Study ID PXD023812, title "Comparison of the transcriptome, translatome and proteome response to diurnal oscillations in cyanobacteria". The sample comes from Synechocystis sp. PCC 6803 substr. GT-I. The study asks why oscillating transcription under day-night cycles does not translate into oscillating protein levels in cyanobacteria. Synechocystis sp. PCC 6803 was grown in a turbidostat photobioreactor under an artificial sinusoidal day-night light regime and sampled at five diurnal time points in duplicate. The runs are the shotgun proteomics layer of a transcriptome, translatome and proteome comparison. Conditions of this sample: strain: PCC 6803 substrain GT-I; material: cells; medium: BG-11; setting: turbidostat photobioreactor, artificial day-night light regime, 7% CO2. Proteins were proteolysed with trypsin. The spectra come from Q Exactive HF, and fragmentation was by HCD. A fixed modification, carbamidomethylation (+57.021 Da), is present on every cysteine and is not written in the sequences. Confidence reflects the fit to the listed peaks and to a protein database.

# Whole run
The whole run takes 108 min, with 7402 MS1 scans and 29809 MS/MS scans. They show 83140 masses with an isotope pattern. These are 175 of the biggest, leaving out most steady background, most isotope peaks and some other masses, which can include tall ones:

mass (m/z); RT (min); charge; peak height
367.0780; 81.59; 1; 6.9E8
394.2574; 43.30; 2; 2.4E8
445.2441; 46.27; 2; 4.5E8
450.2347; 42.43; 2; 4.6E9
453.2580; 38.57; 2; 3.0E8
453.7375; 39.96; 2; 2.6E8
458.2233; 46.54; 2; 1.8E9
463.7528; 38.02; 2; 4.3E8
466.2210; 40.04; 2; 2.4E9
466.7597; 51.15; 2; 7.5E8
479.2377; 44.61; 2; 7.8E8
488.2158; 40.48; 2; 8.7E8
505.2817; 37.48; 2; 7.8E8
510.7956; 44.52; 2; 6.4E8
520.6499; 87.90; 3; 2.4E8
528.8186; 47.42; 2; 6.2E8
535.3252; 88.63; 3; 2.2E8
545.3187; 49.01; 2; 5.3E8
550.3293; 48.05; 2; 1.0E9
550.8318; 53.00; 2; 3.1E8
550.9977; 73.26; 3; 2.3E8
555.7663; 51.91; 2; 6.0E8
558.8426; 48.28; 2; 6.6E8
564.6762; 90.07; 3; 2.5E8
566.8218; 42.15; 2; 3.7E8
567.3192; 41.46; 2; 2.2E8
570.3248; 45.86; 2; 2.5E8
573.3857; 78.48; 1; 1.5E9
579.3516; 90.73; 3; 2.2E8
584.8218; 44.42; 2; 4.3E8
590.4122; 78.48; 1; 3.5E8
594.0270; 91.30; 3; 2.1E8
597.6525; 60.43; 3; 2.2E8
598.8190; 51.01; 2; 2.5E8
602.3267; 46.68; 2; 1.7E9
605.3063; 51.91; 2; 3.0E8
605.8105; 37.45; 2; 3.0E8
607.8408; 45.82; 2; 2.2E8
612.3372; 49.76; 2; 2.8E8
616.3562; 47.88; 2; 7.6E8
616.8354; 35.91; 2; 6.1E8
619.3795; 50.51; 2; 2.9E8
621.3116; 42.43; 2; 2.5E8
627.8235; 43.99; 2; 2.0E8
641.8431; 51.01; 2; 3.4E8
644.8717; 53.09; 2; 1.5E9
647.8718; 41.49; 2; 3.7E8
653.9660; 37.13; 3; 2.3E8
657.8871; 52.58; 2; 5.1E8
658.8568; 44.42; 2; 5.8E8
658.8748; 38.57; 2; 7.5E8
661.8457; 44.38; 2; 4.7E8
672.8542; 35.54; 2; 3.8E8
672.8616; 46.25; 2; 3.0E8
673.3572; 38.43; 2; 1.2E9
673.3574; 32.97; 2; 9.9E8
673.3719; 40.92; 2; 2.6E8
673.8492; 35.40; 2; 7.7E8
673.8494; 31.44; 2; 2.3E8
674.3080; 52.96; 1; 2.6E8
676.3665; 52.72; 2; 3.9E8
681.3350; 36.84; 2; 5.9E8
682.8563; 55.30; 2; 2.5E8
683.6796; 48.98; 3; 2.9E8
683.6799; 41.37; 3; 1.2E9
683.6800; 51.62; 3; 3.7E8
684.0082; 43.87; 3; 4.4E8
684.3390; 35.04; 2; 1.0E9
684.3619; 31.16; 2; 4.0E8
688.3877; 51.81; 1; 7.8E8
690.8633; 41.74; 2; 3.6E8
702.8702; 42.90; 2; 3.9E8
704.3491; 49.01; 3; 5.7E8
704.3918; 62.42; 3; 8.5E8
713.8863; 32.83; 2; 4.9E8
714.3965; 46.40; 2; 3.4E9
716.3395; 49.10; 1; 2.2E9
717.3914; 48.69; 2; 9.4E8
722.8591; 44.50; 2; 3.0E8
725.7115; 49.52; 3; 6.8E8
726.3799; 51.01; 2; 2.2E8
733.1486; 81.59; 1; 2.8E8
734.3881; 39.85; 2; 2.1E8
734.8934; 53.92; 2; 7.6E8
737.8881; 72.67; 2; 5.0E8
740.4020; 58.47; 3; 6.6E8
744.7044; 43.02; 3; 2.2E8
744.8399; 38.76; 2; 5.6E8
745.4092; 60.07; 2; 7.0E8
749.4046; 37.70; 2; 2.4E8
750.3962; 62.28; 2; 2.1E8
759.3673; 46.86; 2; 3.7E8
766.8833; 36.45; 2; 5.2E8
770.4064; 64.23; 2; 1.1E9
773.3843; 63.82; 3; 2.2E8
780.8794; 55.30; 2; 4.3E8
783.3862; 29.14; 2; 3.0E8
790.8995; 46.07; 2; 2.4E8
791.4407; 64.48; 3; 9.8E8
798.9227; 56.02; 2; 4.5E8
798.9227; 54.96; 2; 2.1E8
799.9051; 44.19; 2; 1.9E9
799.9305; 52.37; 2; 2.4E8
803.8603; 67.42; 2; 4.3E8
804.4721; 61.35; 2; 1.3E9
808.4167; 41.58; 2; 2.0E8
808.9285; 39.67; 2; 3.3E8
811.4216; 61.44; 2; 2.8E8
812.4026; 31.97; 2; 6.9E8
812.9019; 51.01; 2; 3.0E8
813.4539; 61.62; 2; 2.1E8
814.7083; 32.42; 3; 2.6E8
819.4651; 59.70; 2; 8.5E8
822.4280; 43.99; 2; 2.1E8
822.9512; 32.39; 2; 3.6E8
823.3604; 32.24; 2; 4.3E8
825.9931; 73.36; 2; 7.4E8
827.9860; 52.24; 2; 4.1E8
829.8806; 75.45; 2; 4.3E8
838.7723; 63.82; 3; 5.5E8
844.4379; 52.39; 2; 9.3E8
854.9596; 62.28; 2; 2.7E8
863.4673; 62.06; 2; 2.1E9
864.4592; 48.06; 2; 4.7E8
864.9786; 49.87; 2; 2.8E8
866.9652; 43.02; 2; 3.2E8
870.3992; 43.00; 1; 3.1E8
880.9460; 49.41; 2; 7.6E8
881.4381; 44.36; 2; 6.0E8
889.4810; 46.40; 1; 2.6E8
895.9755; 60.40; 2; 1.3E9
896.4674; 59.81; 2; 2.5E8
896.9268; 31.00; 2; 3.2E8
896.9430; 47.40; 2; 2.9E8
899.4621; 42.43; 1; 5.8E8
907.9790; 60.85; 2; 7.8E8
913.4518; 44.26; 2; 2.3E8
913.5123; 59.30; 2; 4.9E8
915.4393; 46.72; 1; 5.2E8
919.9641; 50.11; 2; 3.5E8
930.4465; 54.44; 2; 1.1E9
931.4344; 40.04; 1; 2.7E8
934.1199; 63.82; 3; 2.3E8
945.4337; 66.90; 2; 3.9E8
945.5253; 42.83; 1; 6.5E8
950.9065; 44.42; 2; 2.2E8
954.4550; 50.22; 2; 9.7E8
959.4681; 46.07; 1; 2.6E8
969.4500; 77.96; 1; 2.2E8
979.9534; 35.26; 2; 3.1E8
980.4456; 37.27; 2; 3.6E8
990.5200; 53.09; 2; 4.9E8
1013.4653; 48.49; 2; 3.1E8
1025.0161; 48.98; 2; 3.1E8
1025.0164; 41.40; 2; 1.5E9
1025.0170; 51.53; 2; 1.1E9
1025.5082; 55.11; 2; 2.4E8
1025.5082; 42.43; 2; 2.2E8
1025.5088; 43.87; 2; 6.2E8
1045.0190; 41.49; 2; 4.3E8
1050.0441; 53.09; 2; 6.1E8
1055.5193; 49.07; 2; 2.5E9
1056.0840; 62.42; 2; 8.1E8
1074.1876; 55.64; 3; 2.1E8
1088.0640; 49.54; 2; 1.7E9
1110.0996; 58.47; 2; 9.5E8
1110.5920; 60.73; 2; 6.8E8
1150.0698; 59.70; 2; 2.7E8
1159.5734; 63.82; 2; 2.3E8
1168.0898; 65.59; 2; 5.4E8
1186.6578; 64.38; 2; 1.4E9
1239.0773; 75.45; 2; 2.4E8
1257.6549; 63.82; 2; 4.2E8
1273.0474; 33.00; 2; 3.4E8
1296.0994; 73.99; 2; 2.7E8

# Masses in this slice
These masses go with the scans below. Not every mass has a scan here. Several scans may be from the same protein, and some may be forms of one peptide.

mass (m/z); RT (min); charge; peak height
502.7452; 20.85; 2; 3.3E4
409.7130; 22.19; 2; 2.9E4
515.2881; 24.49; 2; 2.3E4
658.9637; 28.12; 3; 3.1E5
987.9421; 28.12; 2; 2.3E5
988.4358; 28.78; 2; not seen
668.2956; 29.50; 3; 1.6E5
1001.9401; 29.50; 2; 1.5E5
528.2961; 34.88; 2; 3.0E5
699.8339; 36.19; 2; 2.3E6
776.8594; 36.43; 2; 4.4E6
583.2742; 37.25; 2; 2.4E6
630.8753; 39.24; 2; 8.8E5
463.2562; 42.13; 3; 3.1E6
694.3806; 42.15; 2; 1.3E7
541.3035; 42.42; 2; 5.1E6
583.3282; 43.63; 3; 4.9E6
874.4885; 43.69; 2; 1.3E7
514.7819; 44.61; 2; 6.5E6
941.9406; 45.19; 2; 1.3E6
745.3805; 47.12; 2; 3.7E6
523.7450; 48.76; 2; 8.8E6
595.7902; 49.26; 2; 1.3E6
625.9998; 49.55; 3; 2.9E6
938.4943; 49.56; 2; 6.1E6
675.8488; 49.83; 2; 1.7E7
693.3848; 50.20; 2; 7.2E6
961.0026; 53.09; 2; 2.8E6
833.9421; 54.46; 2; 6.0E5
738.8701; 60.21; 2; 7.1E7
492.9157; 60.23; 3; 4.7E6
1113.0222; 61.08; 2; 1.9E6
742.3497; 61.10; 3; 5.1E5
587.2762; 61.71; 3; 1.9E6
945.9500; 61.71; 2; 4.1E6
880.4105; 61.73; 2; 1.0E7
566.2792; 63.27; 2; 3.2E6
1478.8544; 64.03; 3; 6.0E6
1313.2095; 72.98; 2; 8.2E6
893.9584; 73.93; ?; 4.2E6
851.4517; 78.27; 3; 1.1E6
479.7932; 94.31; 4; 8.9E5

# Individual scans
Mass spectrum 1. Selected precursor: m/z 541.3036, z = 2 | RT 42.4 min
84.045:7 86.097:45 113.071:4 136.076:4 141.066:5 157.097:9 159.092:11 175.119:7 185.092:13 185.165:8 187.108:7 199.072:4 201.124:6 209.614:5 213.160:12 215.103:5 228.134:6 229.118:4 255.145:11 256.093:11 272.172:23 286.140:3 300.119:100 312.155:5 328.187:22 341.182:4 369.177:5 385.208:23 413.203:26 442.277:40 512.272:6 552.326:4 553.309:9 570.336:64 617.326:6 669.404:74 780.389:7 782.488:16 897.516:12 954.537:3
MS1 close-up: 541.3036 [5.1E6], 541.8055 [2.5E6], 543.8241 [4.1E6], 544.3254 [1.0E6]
Labelled peaks:
84.045,Imm-Q-NH3
86.097,Imm-L/I
157.097,a2
175.119,y1
185.092,b2
185.165,int. IV-CO
201.124,int. DI-CO
213.160,int. IV
228.134,int. VQ
229.118,int. DI
255.145,y2-NH3
272.172,y2
286.140,int. GDI
300.119,b3
328.187,int. DIV
385.208,a4
413.203,b4
442.277,y4
512.272,b5
553.309,y5-NH3
570.336,y5
669.404,y6
782.488,y7
897.516,y8
954.537,y9
Assignment: [Delta:H(2)C(2)]-TGDIVQGLPR
Conf.: 0.85
Close rivals: none
From: DNA-directed RNA polymerase subunit beta' (rpoC2, P73334)

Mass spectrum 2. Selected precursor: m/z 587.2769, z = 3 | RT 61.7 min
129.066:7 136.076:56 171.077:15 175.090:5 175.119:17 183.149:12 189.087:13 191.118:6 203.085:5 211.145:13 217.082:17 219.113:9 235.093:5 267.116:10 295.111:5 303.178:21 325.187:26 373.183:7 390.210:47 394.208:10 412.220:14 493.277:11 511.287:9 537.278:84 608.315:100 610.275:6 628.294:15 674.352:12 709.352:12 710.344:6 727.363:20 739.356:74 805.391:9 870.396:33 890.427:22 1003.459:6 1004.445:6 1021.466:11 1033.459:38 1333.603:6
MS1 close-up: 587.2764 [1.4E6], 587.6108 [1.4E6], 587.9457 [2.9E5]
Labelled peaks:
129.066,int. GA
136.076,Imm-Y
175.090,int. MA-CO
175.119,y1
183.149,int. PL-CO
189.087,a2
191.118,int. AF-CO
203.085,int. MA
211.145,int. PL
217.082,b2
219.113,int. AF
267.116,int. YM-CO
295.111,int. YM
303.178,y3
325.187,int. PLN
373.183,y4-NH3
390.210,y4
412.220,int. PLNS
511.287,int. PLNSV
537.278,y5
608.315,y6
628.294,b6
674.352,int. PLNSVY
709.352,b7-H2O
727.363,b7
739.356,y7
870.396,y8
890.427,b8
1003.459,b9-H2O
1004.445,b9-NH3
1021.466,b9
1033.459,y9
1333.603,y12
Assignment: TDPLNSVYMMAFSGAR
Conf.: 0.99
Close rivals: none
From: DNA-directed RNA polymerase subunit beta' (rpoC2, P73334)

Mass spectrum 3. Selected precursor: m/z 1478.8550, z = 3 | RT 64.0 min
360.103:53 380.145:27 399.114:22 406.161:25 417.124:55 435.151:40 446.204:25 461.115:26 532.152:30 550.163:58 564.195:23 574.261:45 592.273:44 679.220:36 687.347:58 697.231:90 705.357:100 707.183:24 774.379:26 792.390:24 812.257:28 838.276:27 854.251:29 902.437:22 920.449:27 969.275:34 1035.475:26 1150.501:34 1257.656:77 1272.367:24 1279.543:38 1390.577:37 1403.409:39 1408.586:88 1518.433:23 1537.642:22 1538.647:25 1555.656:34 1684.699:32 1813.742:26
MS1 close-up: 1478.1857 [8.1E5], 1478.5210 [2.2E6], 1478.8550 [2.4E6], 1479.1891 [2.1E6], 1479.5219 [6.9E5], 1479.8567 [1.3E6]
Labelled peaks:
360.103,y3-H2O
380.145,int. TYD
406.161,int. EEF
417.124,int. GDDE
435.151,int. DDFG
446.204,b5-H2O
461.115,int. DDDD
532.152,y5-H2O
550.163,y5
574.261,b6-H2O
592.273,b6
679.220,y6-H2O
687.347,b7-H2O
697.231,y6
705.357,b7
774.379,b8-H2O
792.390,b8
812.257,y7
902.437,b9-H2O
920.449,b9
1035.475,b10
1150.501,b11
1272.367,y11
1279.543,b12
1390.577,b13-H2O
1403.409,y12
1408.586,b13
1518.433,y13
1537.642,b14-H2O
1538.647,b14-H2O isotope
1555.656,b14
1684.699,b15
1813.742,b16
Assignment: AYAGTQLSQDDEEFEETYDTDEDDFDMDDDDDFGDDED picked at isotope +2
Conf.: 0.90
Close rivals: none
From: DNA-directed RNA polymerase subunit beta' (rpoC2, P73334)

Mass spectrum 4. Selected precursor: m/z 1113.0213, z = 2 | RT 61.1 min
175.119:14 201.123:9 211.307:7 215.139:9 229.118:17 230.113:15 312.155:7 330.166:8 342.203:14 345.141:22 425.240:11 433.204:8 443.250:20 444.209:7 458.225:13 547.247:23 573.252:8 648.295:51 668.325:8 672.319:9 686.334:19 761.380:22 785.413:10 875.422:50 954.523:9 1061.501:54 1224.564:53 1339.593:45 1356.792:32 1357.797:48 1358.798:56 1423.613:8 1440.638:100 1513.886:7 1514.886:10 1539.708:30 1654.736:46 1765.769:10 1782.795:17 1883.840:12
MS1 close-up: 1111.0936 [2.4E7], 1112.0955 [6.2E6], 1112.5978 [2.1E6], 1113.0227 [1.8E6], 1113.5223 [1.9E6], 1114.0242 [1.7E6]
Labelled peaks:
175.119,y1
201.123,a2
215.139,int. IT
229.118,b2
230.113,int. TQ
312.155,int. DIT-H2O
330.166,int. DIT
342.203,b3
345.141,int. TQD
425.240,b4-H2O
433.204,y3
443.250,b4
444.209,int. TQDV
458.225,int. DITQ
547.247,y4
648.295,y5
668.325,b6-H2O
686.334,b6
761.380,y6
875.422,y7
1061.501,y8
1224.564,y9
1339.593,y10
1423.613,y11-NH3
1440.638,y11
1539.708,y12
1654.736,y13
1765.769,y14-NH3
1782.795,y14
1883.840,y15
Assignment: LDITQDVTDYWNLTNEER
Conf.: 0.99
Close rivals: none
From: Ribonucleoside-diphosphate reductase subunit beta (slr0591, P74732)

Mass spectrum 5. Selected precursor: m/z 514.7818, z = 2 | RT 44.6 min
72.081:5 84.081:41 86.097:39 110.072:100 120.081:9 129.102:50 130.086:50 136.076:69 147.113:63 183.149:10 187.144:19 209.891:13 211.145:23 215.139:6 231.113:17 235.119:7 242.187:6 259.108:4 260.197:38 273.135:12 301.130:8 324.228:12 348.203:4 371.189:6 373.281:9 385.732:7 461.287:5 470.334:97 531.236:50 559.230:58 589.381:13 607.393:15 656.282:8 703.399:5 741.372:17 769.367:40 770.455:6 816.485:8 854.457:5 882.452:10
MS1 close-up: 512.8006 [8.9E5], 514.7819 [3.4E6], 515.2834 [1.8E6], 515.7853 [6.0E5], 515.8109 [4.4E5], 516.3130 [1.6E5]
Labelled peaks:
84.081,Imm-K-NH3
86.097,Imm-L/I
110.072,Imm-H
120.081,Imm-F
129.102,y1-H2O
130.086,y1-NH3
136.076,Imm-Y
147.113,y1
183.149,int. PL-CO
211.145,int. PL
231.113,a2
235.119,int. HP
242.187,y2-H2O
259.108,b2
260.197,y2
273.135,int. YH-CO
301.130,int. YH
324.228,int. PLL
348.203,int. HPL
373.281,y3
385.732,y6++
461.287,int. HPLL
470.334,y4
531.236,a4
559.230,b4
607.393,y5
656.282,b5
741.372,a6
769.367,b6
770.455,y6
854.457,a7
882.452,b7
Assignment: [Gln->pyro-Glu]-QFYHPLLK
Conf.: 0.99
Close rivals: none
From: Slr1104 protein (slr1104, P72748)

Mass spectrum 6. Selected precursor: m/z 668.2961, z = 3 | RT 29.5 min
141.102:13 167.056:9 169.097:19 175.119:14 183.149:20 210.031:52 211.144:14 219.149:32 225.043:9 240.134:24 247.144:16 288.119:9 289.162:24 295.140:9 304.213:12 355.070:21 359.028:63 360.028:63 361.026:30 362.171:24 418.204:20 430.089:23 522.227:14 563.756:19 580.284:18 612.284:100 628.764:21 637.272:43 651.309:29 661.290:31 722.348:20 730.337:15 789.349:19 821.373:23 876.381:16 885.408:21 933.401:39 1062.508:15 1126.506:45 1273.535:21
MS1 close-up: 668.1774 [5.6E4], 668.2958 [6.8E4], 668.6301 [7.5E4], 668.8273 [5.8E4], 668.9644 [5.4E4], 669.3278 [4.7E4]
Labelled peaks:
175.119,y1
219.149,a2
240.134,int. PAA
247.144,b2
289.162,y3
362.171,b3
418.204,y4
522.227,y10-H2O++
628.764,y12-NH3++
637.272,y12++
661.290,y6
730.337,b7
789.349,y7
876.381,y8
933.401,y9
1273.535,y12
Assignment: VFDEPAAPS[Formyl]QGSQNEEGGR
Conf.: 0.85
Close rivals: none
From: DNA-directed RNA polymerase subunit beta' (rpoC2, P73334)

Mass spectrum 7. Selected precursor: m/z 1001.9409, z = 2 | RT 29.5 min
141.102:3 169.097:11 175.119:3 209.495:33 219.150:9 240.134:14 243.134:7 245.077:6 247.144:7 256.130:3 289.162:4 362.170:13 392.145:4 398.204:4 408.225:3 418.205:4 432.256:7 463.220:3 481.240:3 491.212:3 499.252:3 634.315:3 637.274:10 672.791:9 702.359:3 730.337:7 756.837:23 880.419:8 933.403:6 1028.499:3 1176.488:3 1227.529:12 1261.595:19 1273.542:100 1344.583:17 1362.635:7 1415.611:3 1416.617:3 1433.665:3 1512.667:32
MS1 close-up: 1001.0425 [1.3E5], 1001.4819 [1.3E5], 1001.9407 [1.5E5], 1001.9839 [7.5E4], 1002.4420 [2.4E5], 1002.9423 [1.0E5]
Same neutral mass as scan 6, at another charge and at about the same time. Shared peaks include that scan's b3, b7, y1, y3, y4, y9, y12 and y12++.
Labelled peaks:
141.102,int. PA-CO
169.097,int. PA
175.119,y1
219.150,a2
240.134,int. PAA
245.077,int. DE
247.144,b2
289.162,y3
362.170,b3
392.145,int. FDE
418.205,y4
463.220,a4
491.212,b4
637.274,y12++
672.791,y13++
730.337,b7
756.837,y15++
933.403,y9
1176.488,y11
1273.542,y12
1344.583,y13
1415.611,y14
1416.617,y14 isotope
1512.667,y15
Assignment: VFDEPAAPS[Formyl]QGSQNEEGGR
Conf.: 0.85
Close rivals: none
From: DNA-directed RNA polymerase subunit beta' (rpoC2, P73334)

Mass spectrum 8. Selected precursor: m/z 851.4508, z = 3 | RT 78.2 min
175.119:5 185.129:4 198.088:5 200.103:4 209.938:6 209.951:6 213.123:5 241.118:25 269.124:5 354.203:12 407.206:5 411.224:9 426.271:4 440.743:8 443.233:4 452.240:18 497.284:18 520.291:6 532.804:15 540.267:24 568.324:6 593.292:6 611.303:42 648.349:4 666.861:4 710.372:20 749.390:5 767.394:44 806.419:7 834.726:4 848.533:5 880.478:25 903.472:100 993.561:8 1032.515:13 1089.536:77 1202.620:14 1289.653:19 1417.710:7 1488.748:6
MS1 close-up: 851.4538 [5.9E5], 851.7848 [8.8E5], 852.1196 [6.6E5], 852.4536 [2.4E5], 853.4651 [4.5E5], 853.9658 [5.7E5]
Labelled peaks:
175.119,y1
185.129,int. IA
200.103,int. AQ
213.123,a2
241.118,b2
354.203,b3
407.206,y3
411.224,b4
443.233,y8-H2O++
452.240,y8++
520.291,y4
540.267,b5
593.292,b6-H2O
611.303,b6
648.349,y5
710.372,b7
767.394,b8
806.419,y7
880.478,b9
903.472,y8
993.561,b10
1032.515,y9
1089.536,y10
1202.620,y11
1289.653,y12
1417.710,y13
1488.748,y14
Assignment: [Delta:H(2)C(2)]-VDLGEAVGIIAAQSIGEPGTQLTMR
Conf.: 0.90
Close rivals: none
From: DNA-directed RNA polymerase subunit beta' (rpoC2, P73334)

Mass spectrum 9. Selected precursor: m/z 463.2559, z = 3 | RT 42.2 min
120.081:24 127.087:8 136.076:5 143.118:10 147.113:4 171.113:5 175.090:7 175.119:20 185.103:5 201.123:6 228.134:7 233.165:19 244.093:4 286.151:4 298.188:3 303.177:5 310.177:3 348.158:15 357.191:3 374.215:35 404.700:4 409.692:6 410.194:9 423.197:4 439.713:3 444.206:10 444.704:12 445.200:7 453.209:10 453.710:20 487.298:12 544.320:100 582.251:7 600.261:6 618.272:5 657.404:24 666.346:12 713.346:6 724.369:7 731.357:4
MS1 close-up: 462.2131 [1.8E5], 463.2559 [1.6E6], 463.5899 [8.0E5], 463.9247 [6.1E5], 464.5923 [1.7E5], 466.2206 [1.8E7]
Labelled peaks:
143.118,int. LG-CO
171.113,int. LG
175.119,y1
201.123,int. SL
228.134,b2
244.093,int. QD
286.151,y2-NH3
303.177,y2
357.191,y3-NH3
374.215,y3
444.206,b4
487.298,y4
544.320,y5
600.261,b6-H2O
618.272,b6
657.404,y6
713.346,b7-H2O
731.357,b7
Assignment: VQDTSSLLGIAQR
Conf.: 0.99
Close rivals: none
From: Slr1104 protein (slr1104, P72748)

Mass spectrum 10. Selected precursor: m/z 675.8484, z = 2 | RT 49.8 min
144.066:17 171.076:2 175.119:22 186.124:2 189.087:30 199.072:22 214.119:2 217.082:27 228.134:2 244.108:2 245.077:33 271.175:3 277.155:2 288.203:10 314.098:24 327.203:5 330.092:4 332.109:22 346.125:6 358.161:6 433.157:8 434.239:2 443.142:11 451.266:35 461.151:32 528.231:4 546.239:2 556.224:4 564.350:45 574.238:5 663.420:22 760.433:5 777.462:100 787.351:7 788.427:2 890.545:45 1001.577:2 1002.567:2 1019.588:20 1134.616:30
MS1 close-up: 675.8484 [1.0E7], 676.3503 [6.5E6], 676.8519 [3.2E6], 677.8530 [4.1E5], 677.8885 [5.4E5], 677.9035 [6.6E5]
Labelled peaks:
175.119,y1
186.124,int. NV-CO
189.087,a2
199.072,b2-H2O
214.119,int. NV
217.082,b2
228.134,int. IN
245.077,int. DE
271.175,y2-NH3
277.155,int. IY
288.203,y2
314.098,b3-H2O
327.203,int. INV
332.109,b3
346.125,int. TDE
358.161,int. DEI
433.157,a4
434.239,y3-NH3
443.142,b4-H2O
451.266,y3
461.151,b4
546.239,a5
556.224,b5-H2O
564.350,y4
574.238,b5
663.420,y5
760.433,y6-NH3
777.462,y6
787.351,b7
890.545,y7
1001.577,y8-H2O
1002.567,y8-NH3
1019.588,y8
1134.616,y9
Assignment: DTDEINVIYIR
Conf.: 0.99
Close rivals: none
From: Ribosome hibernation promotion factor (hpf, P74518)

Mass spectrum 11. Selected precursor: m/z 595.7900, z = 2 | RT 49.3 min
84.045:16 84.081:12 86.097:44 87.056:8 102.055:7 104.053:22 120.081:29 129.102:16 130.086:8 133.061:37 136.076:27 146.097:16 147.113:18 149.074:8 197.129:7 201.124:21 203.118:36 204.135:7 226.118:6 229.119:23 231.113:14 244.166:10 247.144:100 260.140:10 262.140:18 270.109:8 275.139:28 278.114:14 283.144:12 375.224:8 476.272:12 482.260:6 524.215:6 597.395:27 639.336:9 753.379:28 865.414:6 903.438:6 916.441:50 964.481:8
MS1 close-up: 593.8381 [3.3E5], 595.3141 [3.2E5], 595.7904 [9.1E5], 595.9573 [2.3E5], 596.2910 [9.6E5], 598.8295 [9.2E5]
Labelled peaks:
84.081,Imm-K-NH3
86.097,Imm-L/I
87.056,Imm-N
120.081,Imm-F
129.102,y1-H2O
130.086,y1-NH3
136.076,Imm-Y
147.113,y1
201.124,int. ID-CO
229.119,int. ID
247.144,a2
262.140,y2
275.139,b2
278.114,int. YN
375.224,y3
476.272,y4
639.336,y5
753.379,y6
916.441,y7
Assignment: [Delta:H(2)C(2)]-TFYNYTIDK
Conf.: 0.65
Close rivals: none
From: DNA-directed RNA polymerase subunit beta' (rpoC2, P73334), if the peptide is right

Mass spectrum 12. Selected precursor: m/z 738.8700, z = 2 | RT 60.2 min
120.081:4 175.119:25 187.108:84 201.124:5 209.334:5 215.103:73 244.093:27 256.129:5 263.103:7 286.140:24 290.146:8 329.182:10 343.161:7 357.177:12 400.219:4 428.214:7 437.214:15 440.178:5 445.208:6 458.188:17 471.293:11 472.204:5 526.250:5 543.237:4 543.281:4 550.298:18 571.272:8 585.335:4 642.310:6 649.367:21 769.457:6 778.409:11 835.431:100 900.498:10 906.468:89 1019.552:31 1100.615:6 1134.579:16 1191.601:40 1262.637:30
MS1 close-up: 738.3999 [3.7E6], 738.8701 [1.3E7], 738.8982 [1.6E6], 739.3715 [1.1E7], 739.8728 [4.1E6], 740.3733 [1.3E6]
Labelled peaks:
120.081,Imm-F
175.119,y1
187.108,a2
215.103,b2
244.093,int. AGD
286.140,b3
290.146,y2
343.161,b4
357.177,int. AGDL
437.214,y3
440.178,b5-H2O
458.188,b5
543.281,a6
550.298,y4
571.272,b6
642.310,b7
649.367,y5
778.409,y6
835.431,y7
906.468,y8
1019.552,y9
1134.579,y10
1191.601,y11
1262.637,y12
Assignment: DVAGDLAGEVLFDR
Conf.: 0.99
Close rivals: none
From: DNA-directed RNA polymerase subunit beta' (rpoC2, P73334)
Probably mixed in: FDISIMALNPNLK/2 at m/z 738.40, with b2 263.103, y4 471.293, y5 585.335, y7 769.457, y8 900.498, y10 1100.615

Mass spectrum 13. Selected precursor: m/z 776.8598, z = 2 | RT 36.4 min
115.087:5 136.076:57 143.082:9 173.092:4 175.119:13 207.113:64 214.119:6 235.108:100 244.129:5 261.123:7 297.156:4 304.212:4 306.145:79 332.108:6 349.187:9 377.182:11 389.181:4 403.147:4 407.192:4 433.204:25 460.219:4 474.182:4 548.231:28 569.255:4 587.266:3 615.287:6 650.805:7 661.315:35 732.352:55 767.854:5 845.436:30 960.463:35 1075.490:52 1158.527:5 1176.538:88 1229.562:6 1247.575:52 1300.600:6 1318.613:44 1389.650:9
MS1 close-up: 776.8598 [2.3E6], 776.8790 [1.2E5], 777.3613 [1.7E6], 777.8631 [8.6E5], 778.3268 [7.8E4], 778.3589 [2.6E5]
Labelled peaks:
115.087,int. AA-CO
136.076,Imm-Y
143.082,int. AA
173.092,int. AT
175.119,y1
207.113,a2
214.119,int. AAA
235.108,b2
244.129,int. AAT
306.145,b3
332.108,int. TDD
349.187,a4
377.182,b4
403.147,int. ATDD
433.204,y3
460.219,b5-H2O
548.231,y4
615.287,y11-H2O++
650.805,y12-H2O++
661.315,y5
732.352,y6
767.854,parent-H2O++
845.436,y7
960.463,y8
1075.490,y9
1158.527,y10-H2O
1176.538,y10
1229.562,y11-H2O
1247.575,y11
1300.600,y12-H2O
1318.613,y12
1389.650,y13
Assignment: YAAATDDLALDEER
Conf.: 0.99
Close rivals: none
From: PilJ protein (pilJ, P73173)

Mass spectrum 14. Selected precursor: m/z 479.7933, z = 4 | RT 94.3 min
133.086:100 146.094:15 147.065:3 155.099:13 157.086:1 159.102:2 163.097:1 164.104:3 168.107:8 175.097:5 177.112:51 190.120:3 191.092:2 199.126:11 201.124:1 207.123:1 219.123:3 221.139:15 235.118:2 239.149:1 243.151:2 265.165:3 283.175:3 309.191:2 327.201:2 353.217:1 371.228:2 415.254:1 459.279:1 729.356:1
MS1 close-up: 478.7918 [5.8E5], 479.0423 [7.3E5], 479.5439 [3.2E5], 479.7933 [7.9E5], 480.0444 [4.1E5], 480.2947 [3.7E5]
Labelled peaks: none made
Assignment: unidentified

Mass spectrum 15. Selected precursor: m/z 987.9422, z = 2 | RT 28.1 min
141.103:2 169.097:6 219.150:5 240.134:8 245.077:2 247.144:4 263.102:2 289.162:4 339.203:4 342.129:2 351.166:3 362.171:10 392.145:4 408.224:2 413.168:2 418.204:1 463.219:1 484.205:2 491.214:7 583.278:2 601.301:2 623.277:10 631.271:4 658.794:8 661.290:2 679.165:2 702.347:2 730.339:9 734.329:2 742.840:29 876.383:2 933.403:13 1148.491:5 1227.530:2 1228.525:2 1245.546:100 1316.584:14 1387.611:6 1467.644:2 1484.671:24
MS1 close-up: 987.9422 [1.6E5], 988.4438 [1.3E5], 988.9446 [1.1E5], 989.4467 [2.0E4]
Relative to scan 6, this peptide measures about 28.00 Da lighter. The peaks in common include scan 6's b2, b3, b7, y3, y4, y6, y8 and y9. Shifted by that mass, divided by the ion's charge: that scan's y12 to 1245.546, y12++ to 623.277.
Labelled peaks:
141.103,int. PA-CO
169.097,int. PA
219.150,a2
240.134,int. PAA
245.077,int. DE
247.144,b2
263.102,int. FD
289.162,y3
342.129,int. DEP
362.171,b3
392.145,int. FDE
413.168,int. DEPA
418.204,y4
463.219,a4
491.214,b4
623.277,y12++
658.794,y13++
661.290,y6
702.347,a7
730.339,b7
734.329,y15-NH3++
742.840,y15++
876.383,y8
933.403,y9
1148.491,y11
1227.530,y12-H2O
1228.525,y12-NH3
1245.546,y12
1316.584,y13
1387.611,y14
1467.644,y15-NH3
1484.671,y15
Assignment: VFDEPAAPSQGSQNEEGGR
Conf.: 0.99
Close rivals: none
From: DNA-directed RNA polymerase subunit beta' (rpoC2, P73334)

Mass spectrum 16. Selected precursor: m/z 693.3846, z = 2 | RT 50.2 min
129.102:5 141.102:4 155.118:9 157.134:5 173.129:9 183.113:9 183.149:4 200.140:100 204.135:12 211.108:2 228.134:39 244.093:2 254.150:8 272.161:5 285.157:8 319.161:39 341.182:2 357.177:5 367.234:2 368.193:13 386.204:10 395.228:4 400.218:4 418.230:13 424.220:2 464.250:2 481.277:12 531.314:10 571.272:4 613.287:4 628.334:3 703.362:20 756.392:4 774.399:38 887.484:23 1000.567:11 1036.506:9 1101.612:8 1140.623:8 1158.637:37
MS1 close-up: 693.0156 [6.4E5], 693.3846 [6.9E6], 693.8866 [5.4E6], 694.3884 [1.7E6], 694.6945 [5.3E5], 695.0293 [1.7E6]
Labelled peaks:
129.102,y1-H2O
200.140,a2
204.135,y2
211.108,b2-NH3
228.134,b2
244.093,int. AGD
254.150,int. IGT-H2O
272.161,int. IGT
285.157,b3
319.161,y3
357.177,int. IAGD
368.193,b4-H2O
386.204,b4
400.218,y4-H2O
418.230,y4
481.277,b5-H2O
531.314,y5
628.334,y6-H2O
703.362,y7
756.392,y8-H2O
774.399,y8
887.484,y9
1000.567,y10
1101.612,y11
1140.623,y12-H2O
1158.637,y12
Assignment: NIGTLIAGDIVN[Deamidated]GK
Conf.: 0.99
Close rivals: none
From: PilJ protein (pilJ, P73173)

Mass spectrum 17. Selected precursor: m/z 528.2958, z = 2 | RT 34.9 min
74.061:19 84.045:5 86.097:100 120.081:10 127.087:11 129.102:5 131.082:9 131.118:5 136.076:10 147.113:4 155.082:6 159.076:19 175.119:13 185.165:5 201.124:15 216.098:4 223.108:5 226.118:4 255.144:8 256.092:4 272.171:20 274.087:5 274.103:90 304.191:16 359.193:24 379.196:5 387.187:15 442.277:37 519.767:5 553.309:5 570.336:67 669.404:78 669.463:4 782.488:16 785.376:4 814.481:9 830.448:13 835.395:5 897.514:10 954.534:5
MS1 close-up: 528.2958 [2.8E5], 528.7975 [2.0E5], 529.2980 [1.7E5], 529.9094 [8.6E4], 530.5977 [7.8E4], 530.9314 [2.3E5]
Relative to scan 1, this peptide measures about 26.02 Da lighter. The peaks in common include that scan's y1, y2, y4, y5, y6, y7, y8 and y9. Moved by the same mass: that scan's b2 to 159.076, b3 to 274.103, b4 to 387.187.
Labelled peaks:
74.061,a1
84.045,Imm-Q-NH3
86.097,Imm-L/I
131.082,a2
159.076,b2
175.119,y1
255.144,y2-NH3
256.092,b3-H2O
272.171,y2
274.103,b3
359.193,a4
387.187,b4
442.277,y4
553.309,y5-NH3
570.336,y5
669.404,y6
782.488,y7
897.514,y8
954.534,y9
Assignment: TGDIVQGLPR
Conf.: 0.99
Close rivals: none
From: DNA-directed RNA polymerase subunit beta' (rpoC2, P73334)

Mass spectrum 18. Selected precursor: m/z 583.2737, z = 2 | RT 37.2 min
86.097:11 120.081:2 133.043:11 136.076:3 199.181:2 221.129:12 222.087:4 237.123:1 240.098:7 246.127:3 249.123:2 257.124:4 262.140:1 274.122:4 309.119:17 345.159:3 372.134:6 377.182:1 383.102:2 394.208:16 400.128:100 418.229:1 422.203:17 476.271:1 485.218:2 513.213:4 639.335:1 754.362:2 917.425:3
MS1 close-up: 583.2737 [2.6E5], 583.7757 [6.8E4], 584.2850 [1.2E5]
Labelled peaks:
86.097,Imm-L/I
120.081,Imm-F
136.076,Imm-Y
221.129,a2
249.123,b2
262.140,y2
476.271,y4
639.335,y5
754.362,y6
917.425,y7
Assignment: TFYN[Deamidated]YTIDK
Conf.: 0.90
Close rivals: none
From: DNA-directed RNA polymerase subunit beta' (rpoC2, P73334)

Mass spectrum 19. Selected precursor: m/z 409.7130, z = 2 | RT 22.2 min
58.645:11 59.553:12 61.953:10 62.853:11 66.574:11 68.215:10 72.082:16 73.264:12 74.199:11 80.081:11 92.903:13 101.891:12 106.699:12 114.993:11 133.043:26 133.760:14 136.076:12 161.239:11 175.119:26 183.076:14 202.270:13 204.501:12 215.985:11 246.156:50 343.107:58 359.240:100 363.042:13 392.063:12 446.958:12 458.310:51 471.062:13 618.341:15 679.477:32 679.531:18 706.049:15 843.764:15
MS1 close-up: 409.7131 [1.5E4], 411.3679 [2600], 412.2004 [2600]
Labelled peaks:
72.082,Imm-V
133.043,Imm-C(cam)
175.119,y1
183.076,b2-H2O
246.156,y2
343.107,b3-H2O
359.240,y3
458.310,y4
618.341,y5
Assignment: EACVLAR
Conf.: 0.99
Close rivals: none
From: DNA-directed RNA polymerase subunit beta' (rpoC2, P73334)

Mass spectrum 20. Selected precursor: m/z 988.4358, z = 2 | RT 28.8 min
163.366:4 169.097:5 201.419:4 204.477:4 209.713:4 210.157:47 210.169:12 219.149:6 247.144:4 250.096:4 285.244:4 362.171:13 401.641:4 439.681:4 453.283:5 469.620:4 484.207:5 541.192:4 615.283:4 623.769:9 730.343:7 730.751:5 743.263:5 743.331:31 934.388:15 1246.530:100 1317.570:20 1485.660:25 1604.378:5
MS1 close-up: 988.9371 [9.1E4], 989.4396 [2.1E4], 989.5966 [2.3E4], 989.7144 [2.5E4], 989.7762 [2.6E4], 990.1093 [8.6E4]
Against scan 15, this peptide measures about 0.99 Da heavier. Shared peaks include scan 15's b2, b3 and b7. Moved by the same mass, divided by the ion's charge: that scan's y9 to 934.388, y12 to 1246.530, y12++ to 623.769, y13 to 1317.570, y15 to 1485.660.
Labelled peaks:
169.097,int. PA
219.149,a2
247.144,b2
362.171,b3
623.769,y12++
730.343,b7
743.331,y15++
934.388,y9
1246.530,y12
1317.570,y13
1485.660,y15
Assignment: VFDEPAAPSQGSQN[Deamidated]EEGGR
Conf.: 0.75
Close rivals: VFDEPAAPSQGSQ[Deamidated]NEEGGR (0.15)
From: DNA-directed RNA polymerase subunit beta' (rpoC2, P73334)

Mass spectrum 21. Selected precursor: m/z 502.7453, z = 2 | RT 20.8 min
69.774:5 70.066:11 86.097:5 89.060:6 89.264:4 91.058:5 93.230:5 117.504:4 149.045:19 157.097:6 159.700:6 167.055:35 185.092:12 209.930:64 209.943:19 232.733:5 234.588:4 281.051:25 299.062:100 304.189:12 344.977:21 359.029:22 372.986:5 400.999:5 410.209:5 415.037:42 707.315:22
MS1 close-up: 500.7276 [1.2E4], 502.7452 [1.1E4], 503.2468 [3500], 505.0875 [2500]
Labelled peaks:
70.066,Imm-P
86.097,Imm-L/I
157.097,a2
185.092,b2
707.315,y6
Assignment: SPLTCEAAR
Conf.: 0.90
Close rivals: none
From: DNA-directed RNA polymerase subunit beta' (rpoC2, P73334)

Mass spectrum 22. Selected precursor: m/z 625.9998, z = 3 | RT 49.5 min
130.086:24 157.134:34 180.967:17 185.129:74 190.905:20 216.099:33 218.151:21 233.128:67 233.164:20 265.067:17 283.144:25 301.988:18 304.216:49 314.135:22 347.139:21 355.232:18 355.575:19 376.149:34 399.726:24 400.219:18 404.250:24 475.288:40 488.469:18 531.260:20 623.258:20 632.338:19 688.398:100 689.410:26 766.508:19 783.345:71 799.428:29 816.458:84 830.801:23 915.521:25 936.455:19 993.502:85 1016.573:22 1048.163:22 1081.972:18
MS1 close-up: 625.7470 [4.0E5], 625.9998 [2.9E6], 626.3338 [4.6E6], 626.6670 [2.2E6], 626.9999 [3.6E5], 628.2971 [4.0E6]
Labelled peaks:
130.086,y1-NH3
157.134,a2
185.129,b2
216.099,int. SQ
218.151,y2
347.139,int. SQM
399.726,y8-H2O++
400.219,b4
404.250,y4
475.288,y5
531.260,b5
688.398,y7
799.428,y8-NH3
816.458,y8
915.521,y9
1016.573,y10
Assignment: LASQMVTETVQNVASVAK
Conf.: 0.99
Close rivals: none
From: PilJ protein (pilJ, P73173)

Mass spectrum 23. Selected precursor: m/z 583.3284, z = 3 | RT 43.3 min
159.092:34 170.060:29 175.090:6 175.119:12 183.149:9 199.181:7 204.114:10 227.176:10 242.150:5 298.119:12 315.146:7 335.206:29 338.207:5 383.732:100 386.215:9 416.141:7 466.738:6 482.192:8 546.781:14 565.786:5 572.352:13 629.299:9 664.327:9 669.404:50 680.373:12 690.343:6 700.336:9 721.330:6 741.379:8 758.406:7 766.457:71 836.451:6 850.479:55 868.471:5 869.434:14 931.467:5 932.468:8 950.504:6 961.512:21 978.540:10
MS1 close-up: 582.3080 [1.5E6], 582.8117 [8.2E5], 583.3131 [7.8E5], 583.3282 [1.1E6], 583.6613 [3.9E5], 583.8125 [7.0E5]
Labelled peaks:
175.119,y1
199.181,a2
227.176,b2
242.150,int. QI
335.206,y7++
383.732,y8++
416.141,int. QDGD
572.352,y6
669.404,y7
741.379,b7
766.457,y8
869.434,b8
Assignment: LLVQDGDQIPPGAVVAR
Conf.: 0.90
Close rivals: none
From: DNA-directed RNA polymerase subunit beta' (rpoC2, P73334)

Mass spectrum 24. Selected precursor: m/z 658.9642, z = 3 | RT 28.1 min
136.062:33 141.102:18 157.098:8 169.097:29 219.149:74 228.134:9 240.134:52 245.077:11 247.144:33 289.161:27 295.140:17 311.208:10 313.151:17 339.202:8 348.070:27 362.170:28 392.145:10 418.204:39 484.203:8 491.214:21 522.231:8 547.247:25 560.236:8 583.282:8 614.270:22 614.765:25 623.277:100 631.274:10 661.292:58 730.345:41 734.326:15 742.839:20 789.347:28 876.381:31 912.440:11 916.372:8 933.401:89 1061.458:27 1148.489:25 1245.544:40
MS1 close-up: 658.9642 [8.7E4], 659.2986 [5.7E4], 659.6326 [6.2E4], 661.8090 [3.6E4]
The same neutral mass as scan 15, in a different charge state and at about the same time. Shared peaks include that scan's y4, y6, y8, y9, y11, y12, y12++ and y15++.
Labelled peaks:
141.102,int. PA-CO
169.097,int. PA
219.149,a2
240.134,int. PAA
245.077,int. DE
247.144,b2
289.161,y3
295.140,int. PSQ-H2O
313.151,int. PSQ
362.170,b3
392.145,int. FDE
418.204,y4
491.214,b4
522.231,y10-H2O++
547.247,y5
614.270,y12-H2O++
614.765,y12-NH3++
623.277,y12++
661.292,y6
730.345,b7
734.326,y15-NH3++
742.839,y15++
789.347,y7
876.381,y8
916.372,y9-NH3
933.401,y9
1061.458,y10
1148.489,y11
1245.544,y12
Assignment: VFDEPAAPSQGSQNEEGGR
Conf.: 0.99
Close rivals: none
From: DNA-directed RNA polymerase subunit beta' (rpoC2, P73334)

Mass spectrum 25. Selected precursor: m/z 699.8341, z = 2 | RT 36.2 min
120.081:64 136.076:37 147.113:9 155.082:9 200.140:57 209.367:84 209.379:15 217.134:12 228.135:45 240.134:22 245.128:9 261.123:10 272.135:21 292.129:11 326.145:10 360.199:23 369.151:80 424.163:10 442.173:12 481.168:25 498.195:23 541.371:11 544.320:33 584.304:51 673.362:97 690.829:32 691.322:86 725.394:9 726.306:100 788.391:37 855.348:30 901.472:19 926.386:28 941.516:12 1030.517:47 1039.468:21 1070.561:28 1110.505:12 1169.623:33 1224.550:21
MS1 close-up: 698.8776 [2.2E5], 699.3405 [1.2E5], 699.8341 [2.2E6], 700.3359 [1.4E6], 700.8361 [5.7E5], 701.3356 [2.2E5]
Labelled peaks:
272.135,y2-NH3
360.199,y3
369.151,b3
481.168,b4-NH3
498.195,b4
544.320,y5
673.362,y6
690.829,parent-H2O++
691.322,parent-NH3++
726.306,b6
788.391,y7
855.348,b7
901.472,y8
926.386,b8
1030.517,y9
1039.468,b9
1110.505,b10
1224.550,b11
Assignment: RN[Ammonia-loss]DEIDEALANR
Conf.: 0.70
Close rivals: none
From: DNA-directed RNA polymerase subunit beta' (rpoC2, P73334), if the peptide is right

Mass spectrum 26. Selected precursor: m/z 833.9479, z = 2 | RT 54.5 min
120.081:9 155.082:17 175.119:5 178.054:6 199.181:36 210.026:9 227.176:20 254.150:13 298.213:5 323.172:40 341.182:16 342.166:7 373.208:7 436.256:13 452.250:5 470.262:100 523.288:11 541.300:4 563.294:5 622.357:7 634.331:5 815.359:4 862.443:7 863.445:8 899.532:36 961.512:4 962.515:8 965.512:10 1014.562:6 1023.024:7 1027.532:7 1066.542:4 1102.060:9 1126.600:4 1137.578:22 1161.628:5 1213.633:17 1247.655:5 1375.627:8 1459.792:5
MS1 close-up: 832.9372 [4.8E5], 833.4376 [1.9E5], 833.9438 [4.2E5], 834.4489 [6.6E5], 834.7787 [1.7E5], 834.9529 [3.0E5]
Labelled peaks:
155.082,b2
254.150,b3
323.172,b4-H2O
341.182,b4
373.208,y3
436.256,b5-H2O
452.250,y4-H2O
470.262,y4
523.288,b6-H2O
541.300,b6
622.357,b7-H2O
1027.532,y9
1066.542,b11-H2O
1126.600,y10
1213.633,y11
Assignment: [Delta:H(2)C(2)]-AGVSISVDDLTIPPEK
Conf.: 0.85
Close rivals: none
From: DNA-directed RNA polymerase subunit beta' (rpoC2, P73334)

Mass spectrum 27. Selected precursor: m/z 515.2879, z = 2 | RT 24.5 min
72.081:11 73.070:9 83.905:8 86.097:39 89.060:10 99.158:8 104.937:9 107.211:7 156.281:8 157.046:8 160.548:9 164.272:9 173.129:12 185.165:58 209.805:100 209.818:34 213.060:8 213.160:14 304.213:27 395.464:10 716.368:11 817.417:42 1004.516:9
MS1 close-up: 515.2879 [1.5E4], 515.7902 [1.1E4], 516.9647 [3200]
Labelled peaks:
72.081,Imm-V
86.097,Imm-L/I
185.165,a2
213.160,b2
716.368,y7
817.417,y8
Assignment: LVTNDGGVVR
Conf.: 0.60
Close rivals: none
From: DNA-directed RNA polymerase subunit beta' (rpoC2, P73334), if the peptide is right

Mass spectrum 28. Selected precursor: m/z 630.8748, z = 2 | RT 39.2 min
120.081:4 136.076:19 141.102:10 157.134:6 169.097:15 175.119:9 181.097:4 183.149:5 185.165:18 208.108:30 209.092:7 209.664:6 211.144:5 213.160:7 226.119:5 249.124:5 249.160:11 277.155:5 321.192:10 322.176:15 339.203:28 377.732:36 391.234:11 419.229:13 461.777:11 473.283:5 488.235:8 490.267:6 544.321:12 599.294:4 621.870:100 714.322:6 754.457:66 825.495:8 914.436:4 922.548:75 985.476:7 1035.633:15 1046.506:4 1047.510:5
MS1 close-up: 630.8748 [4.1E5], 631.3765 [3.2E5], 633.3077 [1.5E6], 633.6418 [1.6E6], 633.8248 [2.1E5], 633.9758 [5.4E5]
Labelled peaks:
141.102,int. PA-CO
169.097,int. PA
175.119,y1
183.149,int. PI-CO
208.108,b2-H2O
209.092,b2-NH3
211.144,int. PI
226.119,b2
321.192,b3-H2O
322.176,b3-NH3
339.203,b3
377.732,y7++
419.229,b4-NH3
461.777,y9++
473.283,y4
490.267,b5-NH3
544.321,y5
621.870,parent-H2O++
754.457,y7
825.495,y8
922.548,y9
1035.633,y10
Assignment: QPIPAPLAAQVR
Conf.: 0.99
Close rivals: none
From: PilJ protein (pilJ, P73173)

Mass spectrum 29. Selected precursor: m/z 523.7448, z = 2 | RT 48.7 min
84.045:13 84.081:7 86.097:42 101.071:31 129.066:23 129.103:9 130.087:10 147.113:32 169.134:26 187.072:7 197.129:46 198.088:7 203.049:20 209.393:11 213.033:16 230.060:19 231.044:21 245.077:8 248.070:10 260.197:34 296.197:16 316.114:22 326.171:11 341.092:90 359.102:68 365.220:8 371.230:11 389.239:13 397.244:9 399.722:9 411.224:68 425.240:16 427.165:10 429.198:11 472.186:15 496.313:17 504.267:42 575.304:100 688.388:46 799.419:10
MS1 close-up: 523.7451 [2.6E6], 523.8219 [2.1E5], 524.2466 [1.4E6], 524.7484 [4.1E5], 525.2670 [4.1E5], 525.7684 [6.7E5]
Labelled peaks:
84.045,Imm-E-H2O
84.081,Imm-K-NH3
86.097,Imm-L/I
129.103,y1-H2O
130.087,y1-NH3
147.113,y1
187.072,int. AD
230.060,b2-H2O
245.077,int. DE
248.070,b2
260.197,y2
316.114,int. ADE
341.092,b3-H2O
359.102,b3
371.230,y3-H2O
389.239,y3
429.198,int. LADE
472.186,b4
504.267,y4
575.304,y5
688.388,y6
799.419,y7
Assignment: CSQ[Ammonia-loss]LADELK
Conf.: 0.75
Close rivals: none
From: DNA-directed RNA polymerase subunit beta' (rpoC2, P73334), if the peptide is right

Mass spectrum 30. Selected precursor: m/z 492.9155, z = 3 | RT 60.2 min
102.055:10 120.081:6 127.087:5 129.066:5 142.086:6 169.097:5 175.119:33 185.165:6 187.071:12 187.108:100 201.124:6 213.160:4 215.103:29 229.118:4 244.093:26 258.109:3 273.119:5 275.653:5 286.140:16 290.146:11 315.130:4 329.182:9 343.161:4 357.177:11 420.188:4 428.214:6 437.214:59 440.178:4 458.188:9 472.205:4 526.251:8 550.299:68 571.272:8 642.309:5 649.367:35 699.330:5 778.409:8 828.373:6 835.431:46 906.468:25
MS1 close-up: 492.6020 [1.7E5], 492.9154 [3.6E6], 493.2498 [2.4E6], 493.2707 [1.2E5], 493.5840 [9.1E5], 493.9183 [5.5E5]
The same neutral mass as scan 12, in a different charge state and at about the same time. Shared peaks include scan 12's y1, y2, y3, y4, y5, y6, y7 and y8.
Labelled peaks:
102.055,Imm-E
120.081,Imm-F
129.066,int. AG
175.119,y1
185.165,int. VL-CO
187.071,int. GE
187.108,a2
201.124,int. DL-CO
213.160,int. VL
215.103,b2
229.118,int. DL
244.093,int. AGD
258.109,int. AGE
273.119,y2-NH3
275.653,y4++
286.140,b3
290.146,y2
343.161,b4
357.177,int. AGDL
420.188,y3-NH3
437.214,y3
440.178,b5-H2O
458.188,b5
550.299,y4
571.272,b6
642.309,b7
649.367,y5
699.330,b8
778.409,y6
828.373,b9
835.431,y7
906.468,y8
Assignment: DVAGDLAGEVLFDR
Conf.: 0.99
Close rivals: none
From: DNA-directed RNA polymerase subunit beta' (rpoC2, P73334)

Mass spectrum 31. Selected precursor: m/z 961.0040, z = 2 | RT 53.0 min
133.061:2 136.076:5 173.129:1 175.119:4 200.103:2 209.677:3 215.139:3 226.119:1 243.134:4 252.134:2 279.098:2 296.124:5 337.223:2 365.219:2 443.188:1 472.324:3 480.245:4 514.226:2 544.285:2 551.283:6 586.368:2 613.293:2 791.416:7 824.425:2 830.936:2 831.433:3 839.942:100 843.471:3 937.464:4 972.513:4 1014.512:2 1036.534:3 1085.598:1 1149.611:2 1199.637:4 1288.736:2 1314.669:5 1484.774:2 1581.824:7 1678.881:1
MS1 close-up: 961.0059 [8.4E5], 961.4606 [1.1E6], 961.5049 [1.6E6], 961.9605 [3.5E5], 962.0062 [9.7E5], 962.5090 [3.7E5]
Labelled peaks:
175.119,y1
215.139,a2
243.134,b2
252.134,int. PPG
365.219,int. LPPG
443.188,int. QENA
472.324,y4
480.245,int. PPGID
586.368,y5
791.416,y14++
830.936,y15-H2O++
831.433,y15-NH3++
839.942,y15++
843.471,y7
972.513,y8
1085.598,y9
1199.637,y10
1314.669,y11
1484.774,y13
1581.824,y14
1678.881,y15
Assignment: ELPPGIDNLEQENALIR
Conf.: 0.99
Close rivals: none
From: PilJ protein (pilJ, P73173)

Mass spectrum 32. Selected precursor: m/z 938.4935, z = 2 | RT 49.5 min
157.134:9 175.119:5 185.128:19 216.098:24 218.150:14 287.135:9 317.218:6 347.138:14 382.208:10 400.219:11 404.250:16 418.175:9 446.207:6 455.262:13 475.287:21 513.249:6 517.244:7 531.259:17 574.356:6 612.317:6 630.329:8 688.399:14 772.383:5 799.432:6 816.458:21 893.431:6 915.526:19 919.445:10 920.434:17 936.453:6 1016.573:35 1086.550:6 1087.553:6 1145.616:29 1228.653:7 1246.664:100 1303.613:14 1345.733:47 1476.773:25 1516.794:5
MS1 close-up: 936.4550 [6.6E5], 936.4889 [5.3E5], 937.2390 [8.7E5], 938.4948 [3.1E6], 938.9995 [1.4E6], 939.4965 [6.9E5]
Same neutral mass as scan 22, at another charge and at about the same time. Recurring here: that scan's b5, y2, y4, y5, y7, y8, y9 and y10.
Labelled peaks:
157.134,a2
185.128,b2
216.098,int. SQ
218.150,y2
287.135,int. ASQ
317.218,y3
347.138,int. SQM
382.208,b4-H2O
400.219,b4
404.250,y4
418.175,int. ASQM
446.207,int. SQMV
475.287,y5
513.249,b5-H2O
531.259,b5
574.356,y6
612.317,b6-H2O
630.329,b6
688.399,y7
799.432,y8-NH3
816.458,y8
915.526,y9
1016.573,y10
1145.616,y11
1228.653,y12-H2O
1246.664,y12
1345.733,y13
1476.773,y14
Assignment: LASQMVTETVQNVASVAK
Conf.: 0.99
Close rivals: none
From: PilJ protein (pilJ, P73173)

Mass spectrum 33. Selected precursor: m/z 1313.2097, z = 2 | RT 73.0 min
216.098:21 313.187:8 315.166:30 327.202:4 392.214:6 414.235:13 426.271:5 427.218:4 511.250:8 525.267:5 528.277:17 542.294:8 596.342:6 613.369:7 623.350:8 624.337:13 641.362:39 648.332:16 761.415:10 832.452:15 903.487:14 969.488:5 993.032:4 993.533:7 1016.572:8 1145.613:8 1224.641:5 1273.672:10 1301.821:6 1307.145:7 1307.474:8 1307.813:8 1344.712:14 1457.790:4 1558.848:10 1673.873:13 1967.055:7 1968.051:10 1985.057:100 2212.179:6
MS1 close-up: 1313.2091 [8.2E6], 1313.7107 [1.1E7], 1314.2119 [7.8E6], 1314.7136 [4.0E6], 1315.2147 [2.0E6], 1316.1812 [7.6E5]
Labelled peaks:
216.098,b2
313.187,int. VVN
315.166,b3
327.202,int. QVV
392.214,y4
414.235,b4
426.271,int. VVNI
427.218,int. PTLD
511.250,b5-NH3
528.277,b5
613.369,a6
623.350,b6-H2O
624.337,b6-NH3
641.362,b6
648.332,y6
761.415,y7
832.452,y8
903.487,y9
993.032,y19++
993.533,y19++ isotope
1016.572,y10
1145.613,y11
1273.672,y12
1344.712,y13
1457.790,y14
1558.848,y15
1673.873,y16
1967.055,y19-H2O
1968.051,y19-H2O isotope
1985.057,y19
2212.179,y21
Assignment: SQVVNIPTLDTLAQELAAIQQTGSK
Conf.: 0.99
Close rivals: none
From: Slr1926 protein (slr1926, P74478)

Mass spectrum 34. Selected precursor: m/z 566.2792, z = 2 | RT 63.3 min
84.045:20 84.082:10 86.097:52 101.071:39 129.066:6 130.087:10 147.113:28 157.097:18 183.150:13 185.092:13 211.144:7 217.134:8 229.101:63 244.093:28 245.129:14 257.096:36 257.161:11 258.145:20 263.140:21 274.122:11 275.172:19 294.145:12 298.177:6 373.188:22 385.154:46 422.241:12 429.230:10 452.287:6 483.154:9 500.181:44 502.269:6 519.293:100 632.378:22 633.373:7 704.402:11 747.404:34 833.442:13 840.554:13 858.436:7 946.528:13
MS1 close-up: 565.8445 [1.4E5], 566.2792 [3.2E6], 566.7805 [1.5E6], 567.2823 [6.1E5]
Labelled peaks:
84.045,Imm-Q-NH3
84.082,Imm-K-NH3
86.097,Imm-L/I
101.071,Imm-Q
130.087,y1-NH3
147.113,y1
183.150,int. LP-CO
211.144,int. LP
217.134,int. PF-CO
245.129,int. PF
257.161,y2-H2O
258.145,y2-NH3
274.122,b2
275.172,y2
373.188,int. PFQ
385.154,b3
422.241,y3
483.154,b4-NH3
500.181,b4
502.269,y4-NH3
519.293,y4
632.378,y5
747.404,y6
858.436,y7
Assignment: CLQ[Ammonia-loss]DLPFQK
Conf.: 0.75
Close rivals: none
From: Slr1104 protein (slr1104, P72748), if the peptide is right

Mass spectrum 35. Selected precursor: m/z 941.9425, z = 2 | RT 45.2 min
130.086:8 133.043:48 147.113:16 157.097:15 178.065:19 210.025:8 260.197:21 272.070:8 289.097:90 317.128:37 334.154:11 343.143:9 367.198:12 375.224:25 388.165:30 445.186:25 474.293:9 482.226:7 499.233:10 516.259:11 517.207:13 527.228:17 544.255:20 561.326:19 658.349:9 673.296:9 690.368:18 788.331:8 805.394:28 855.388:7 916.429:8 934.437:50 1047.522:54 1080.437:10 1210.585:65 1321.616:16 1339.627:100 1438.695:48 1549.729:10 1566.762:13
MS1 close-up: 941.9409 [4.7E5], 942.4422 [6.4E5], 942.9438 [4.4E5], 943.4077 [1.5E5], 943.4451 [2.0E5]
Labelled peaks:
130.086,y1-NH3
133.043,Imm-C(cam)
147.113,y1
157.097,b2
260.197,y2
289.097,int. CQ
317.128,b3
375.224,y3
388.165,int. VCQ
445.186,b4
474.293,y4
516.259,a5
517.207,int. CQVE
527.228,b5-NH3
544.255,b5
561.326,y5
673.296,b6
690.368,y6
805.394,y7
855.388,y14-NH3++
916.429,y8-H2O
934.437,y8
1047.522,y9
1210.585,y10
1321.616,y11-H2O
1339.627,y11
1438.695,y12
1549.729,y13-NH3
1566.762,y13
Assignment: GVCQVEYLEDESVDIK
Conf.: 0.99
Close rivals: none
From: DNA-directed RNA polymerase subunit beta' (rpoC2, P73334)

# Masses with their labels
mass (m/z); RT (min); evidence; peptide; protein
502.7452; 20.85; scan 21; SPLTCEAAR; rpoC2
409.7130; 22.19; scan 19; EACVLAR; rpoC2
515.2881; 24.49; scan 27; LVTNDGGVVR (uncertain); rpoC2, if the peptide is right
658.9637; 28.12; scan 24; VFDEPAAPSQGSQNEEGGR; rpoC2
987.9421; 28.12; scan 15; VFDEPAAPSQGSQNEEGGR; rpoC2
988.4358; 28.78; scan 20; VFDEPAAPSQGSQN[Deamidated]EEGGR (site uncertain); rpoC2
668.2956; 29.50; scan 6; VFDEPAAPS[Formyl]QGSQNEEGGR; rpoC2
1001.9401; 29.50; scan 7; VFDEPAAPS[Formyl]QGSQNEEGGR; rpoC2
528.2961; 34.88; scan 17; TGDIVQGLPR; rpoC2
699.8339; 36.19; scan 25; RN[Ammonia-loss]DEIDEALANR (uncertain); rpoC2, if the peptide is right
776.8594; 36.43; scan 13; YAAATDDLALDEER; pilJ
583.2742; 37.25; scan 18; TFYN[Deamidated]YTIDK; rpoC2
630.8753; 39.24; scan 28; QPIPAPLAAQVR; pilJ
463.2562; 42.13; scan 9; VQDTSSLLGIAQR; Slr1104 protein (P72748)
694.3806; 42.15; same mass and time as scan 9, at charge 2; VQDTSSLLGIAQR; Slr1104 protein (P72748)
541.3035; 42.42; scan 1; [Delta:H(2)C(2)]-TGDIVQGLPR; rpoC2
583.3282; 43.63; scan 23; LLVQDGDQIPPGAVVAR; rpoC2
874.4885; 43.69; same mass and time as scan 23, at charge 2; LLVQDGDQIPPGAVVAR; rpoC2
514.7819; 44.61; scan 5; [Gln->pyro-Glu]-QFYHPLLK; Slr1104 protein (P72748)
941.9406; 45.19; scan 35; GVCQVEYLEDESVDIK; rpoC2
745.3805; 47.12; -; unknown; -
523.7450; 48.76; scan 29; CSQ[Ammonia-loss]LADELK (uncertain); rpoC2, if the peptide is right
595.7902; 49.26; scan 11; [Delta:H(2)C(2)]-TFYNYTIDK (uncertain); rpoC2, if the peptide is right
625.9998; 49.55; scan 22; LASQMVTETVQNVASVAK; pilJ
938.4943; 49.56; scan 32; LASQMVTETVQNVASVAK; pilJ
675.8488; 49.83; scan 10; DTDEINVIYIR; hpf
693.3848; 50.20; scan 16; NIGTLIAGDIVN[Deamidated]GK; pilJ
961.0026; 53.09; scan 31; ELPPGIDNLEQENALIR; pilJ
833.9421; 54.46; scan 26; [Delta:H(2)C(2)]-AGVSISVDDLTIPPEK; rpoC2
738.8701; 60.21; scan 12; DVAGDLAGEVLFDR; rpoC2
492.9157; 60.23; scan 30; DVAGDLAGEVLFDR; rpoC2
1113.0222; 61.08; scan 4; LDITQDVTDYWNLTNEER; Ribonucleoside-diphosphate reductase subunit beta (P74732)
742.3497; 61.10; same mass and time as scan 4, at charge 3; LDITQDVTDYWNLTNEER; Ribonucleoside-diphosphate reductase subunit beta (P74732)
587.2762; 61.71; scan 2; TDPLNSVYMMAFSGAR; rpoC2
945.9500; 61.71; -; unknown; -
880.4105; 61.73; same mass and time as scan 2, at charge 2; TDPLNSVYMMAFSGAR; rpoC2
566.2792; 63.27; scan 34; CLQ[Ammonia-loss]DLPFQK (uncertain); Slr1104 protein (P72748), if the peptide is right
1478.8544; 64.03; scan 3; AYAGTQLSQDDEEFEETYDTDEDDFDMDDDDDFGDDED picked at isotope +2; rpoC2
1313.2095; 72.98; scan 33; SQVVNIPTLDTLAQELAAIQQTGSK; Slr1926 protein (P74478)
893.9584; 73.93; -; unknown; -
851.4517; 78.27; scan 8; [Delta:H(2)C(2)]-VDLGEAVGIIAAQSIGEPGTQLTMR; rpoC2
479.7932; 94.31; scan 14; unknown; -

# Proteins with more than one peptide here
- Scans 1, 2, 3, 6, 7, 8, 12, 15, 17, 18, 19, 20, 21, 23, 24, 26, 30 and 35: 12 peptides of DNA-directed RNA polymerase subunit beta' (rpoC2, P73334). These scans cover residues 2-10, 47-62, 116-131, 282-290, 307-331, 437-450, 733-751, 841-857, 976-985, 997-1003, 1006-1021 and 1280-1317 of its 1317 residues. Scans 11, 25, 27 and 29 may belong here too.
- Scans 5 and 9: 2 peptides of Slr1104 protein (slr1104, P72748). These scans cover residues 252-264 and 452-459 of its 613 residues. Scan 34 may belong here too.
- Scans 13, 16, 22, 28, 31 and 32: 5 peptides of PilJ protein (pilJ, P73173). These scans cover residues 186-199, 294-305, 372-388, 402-415 and 903-920 of its 953 residues.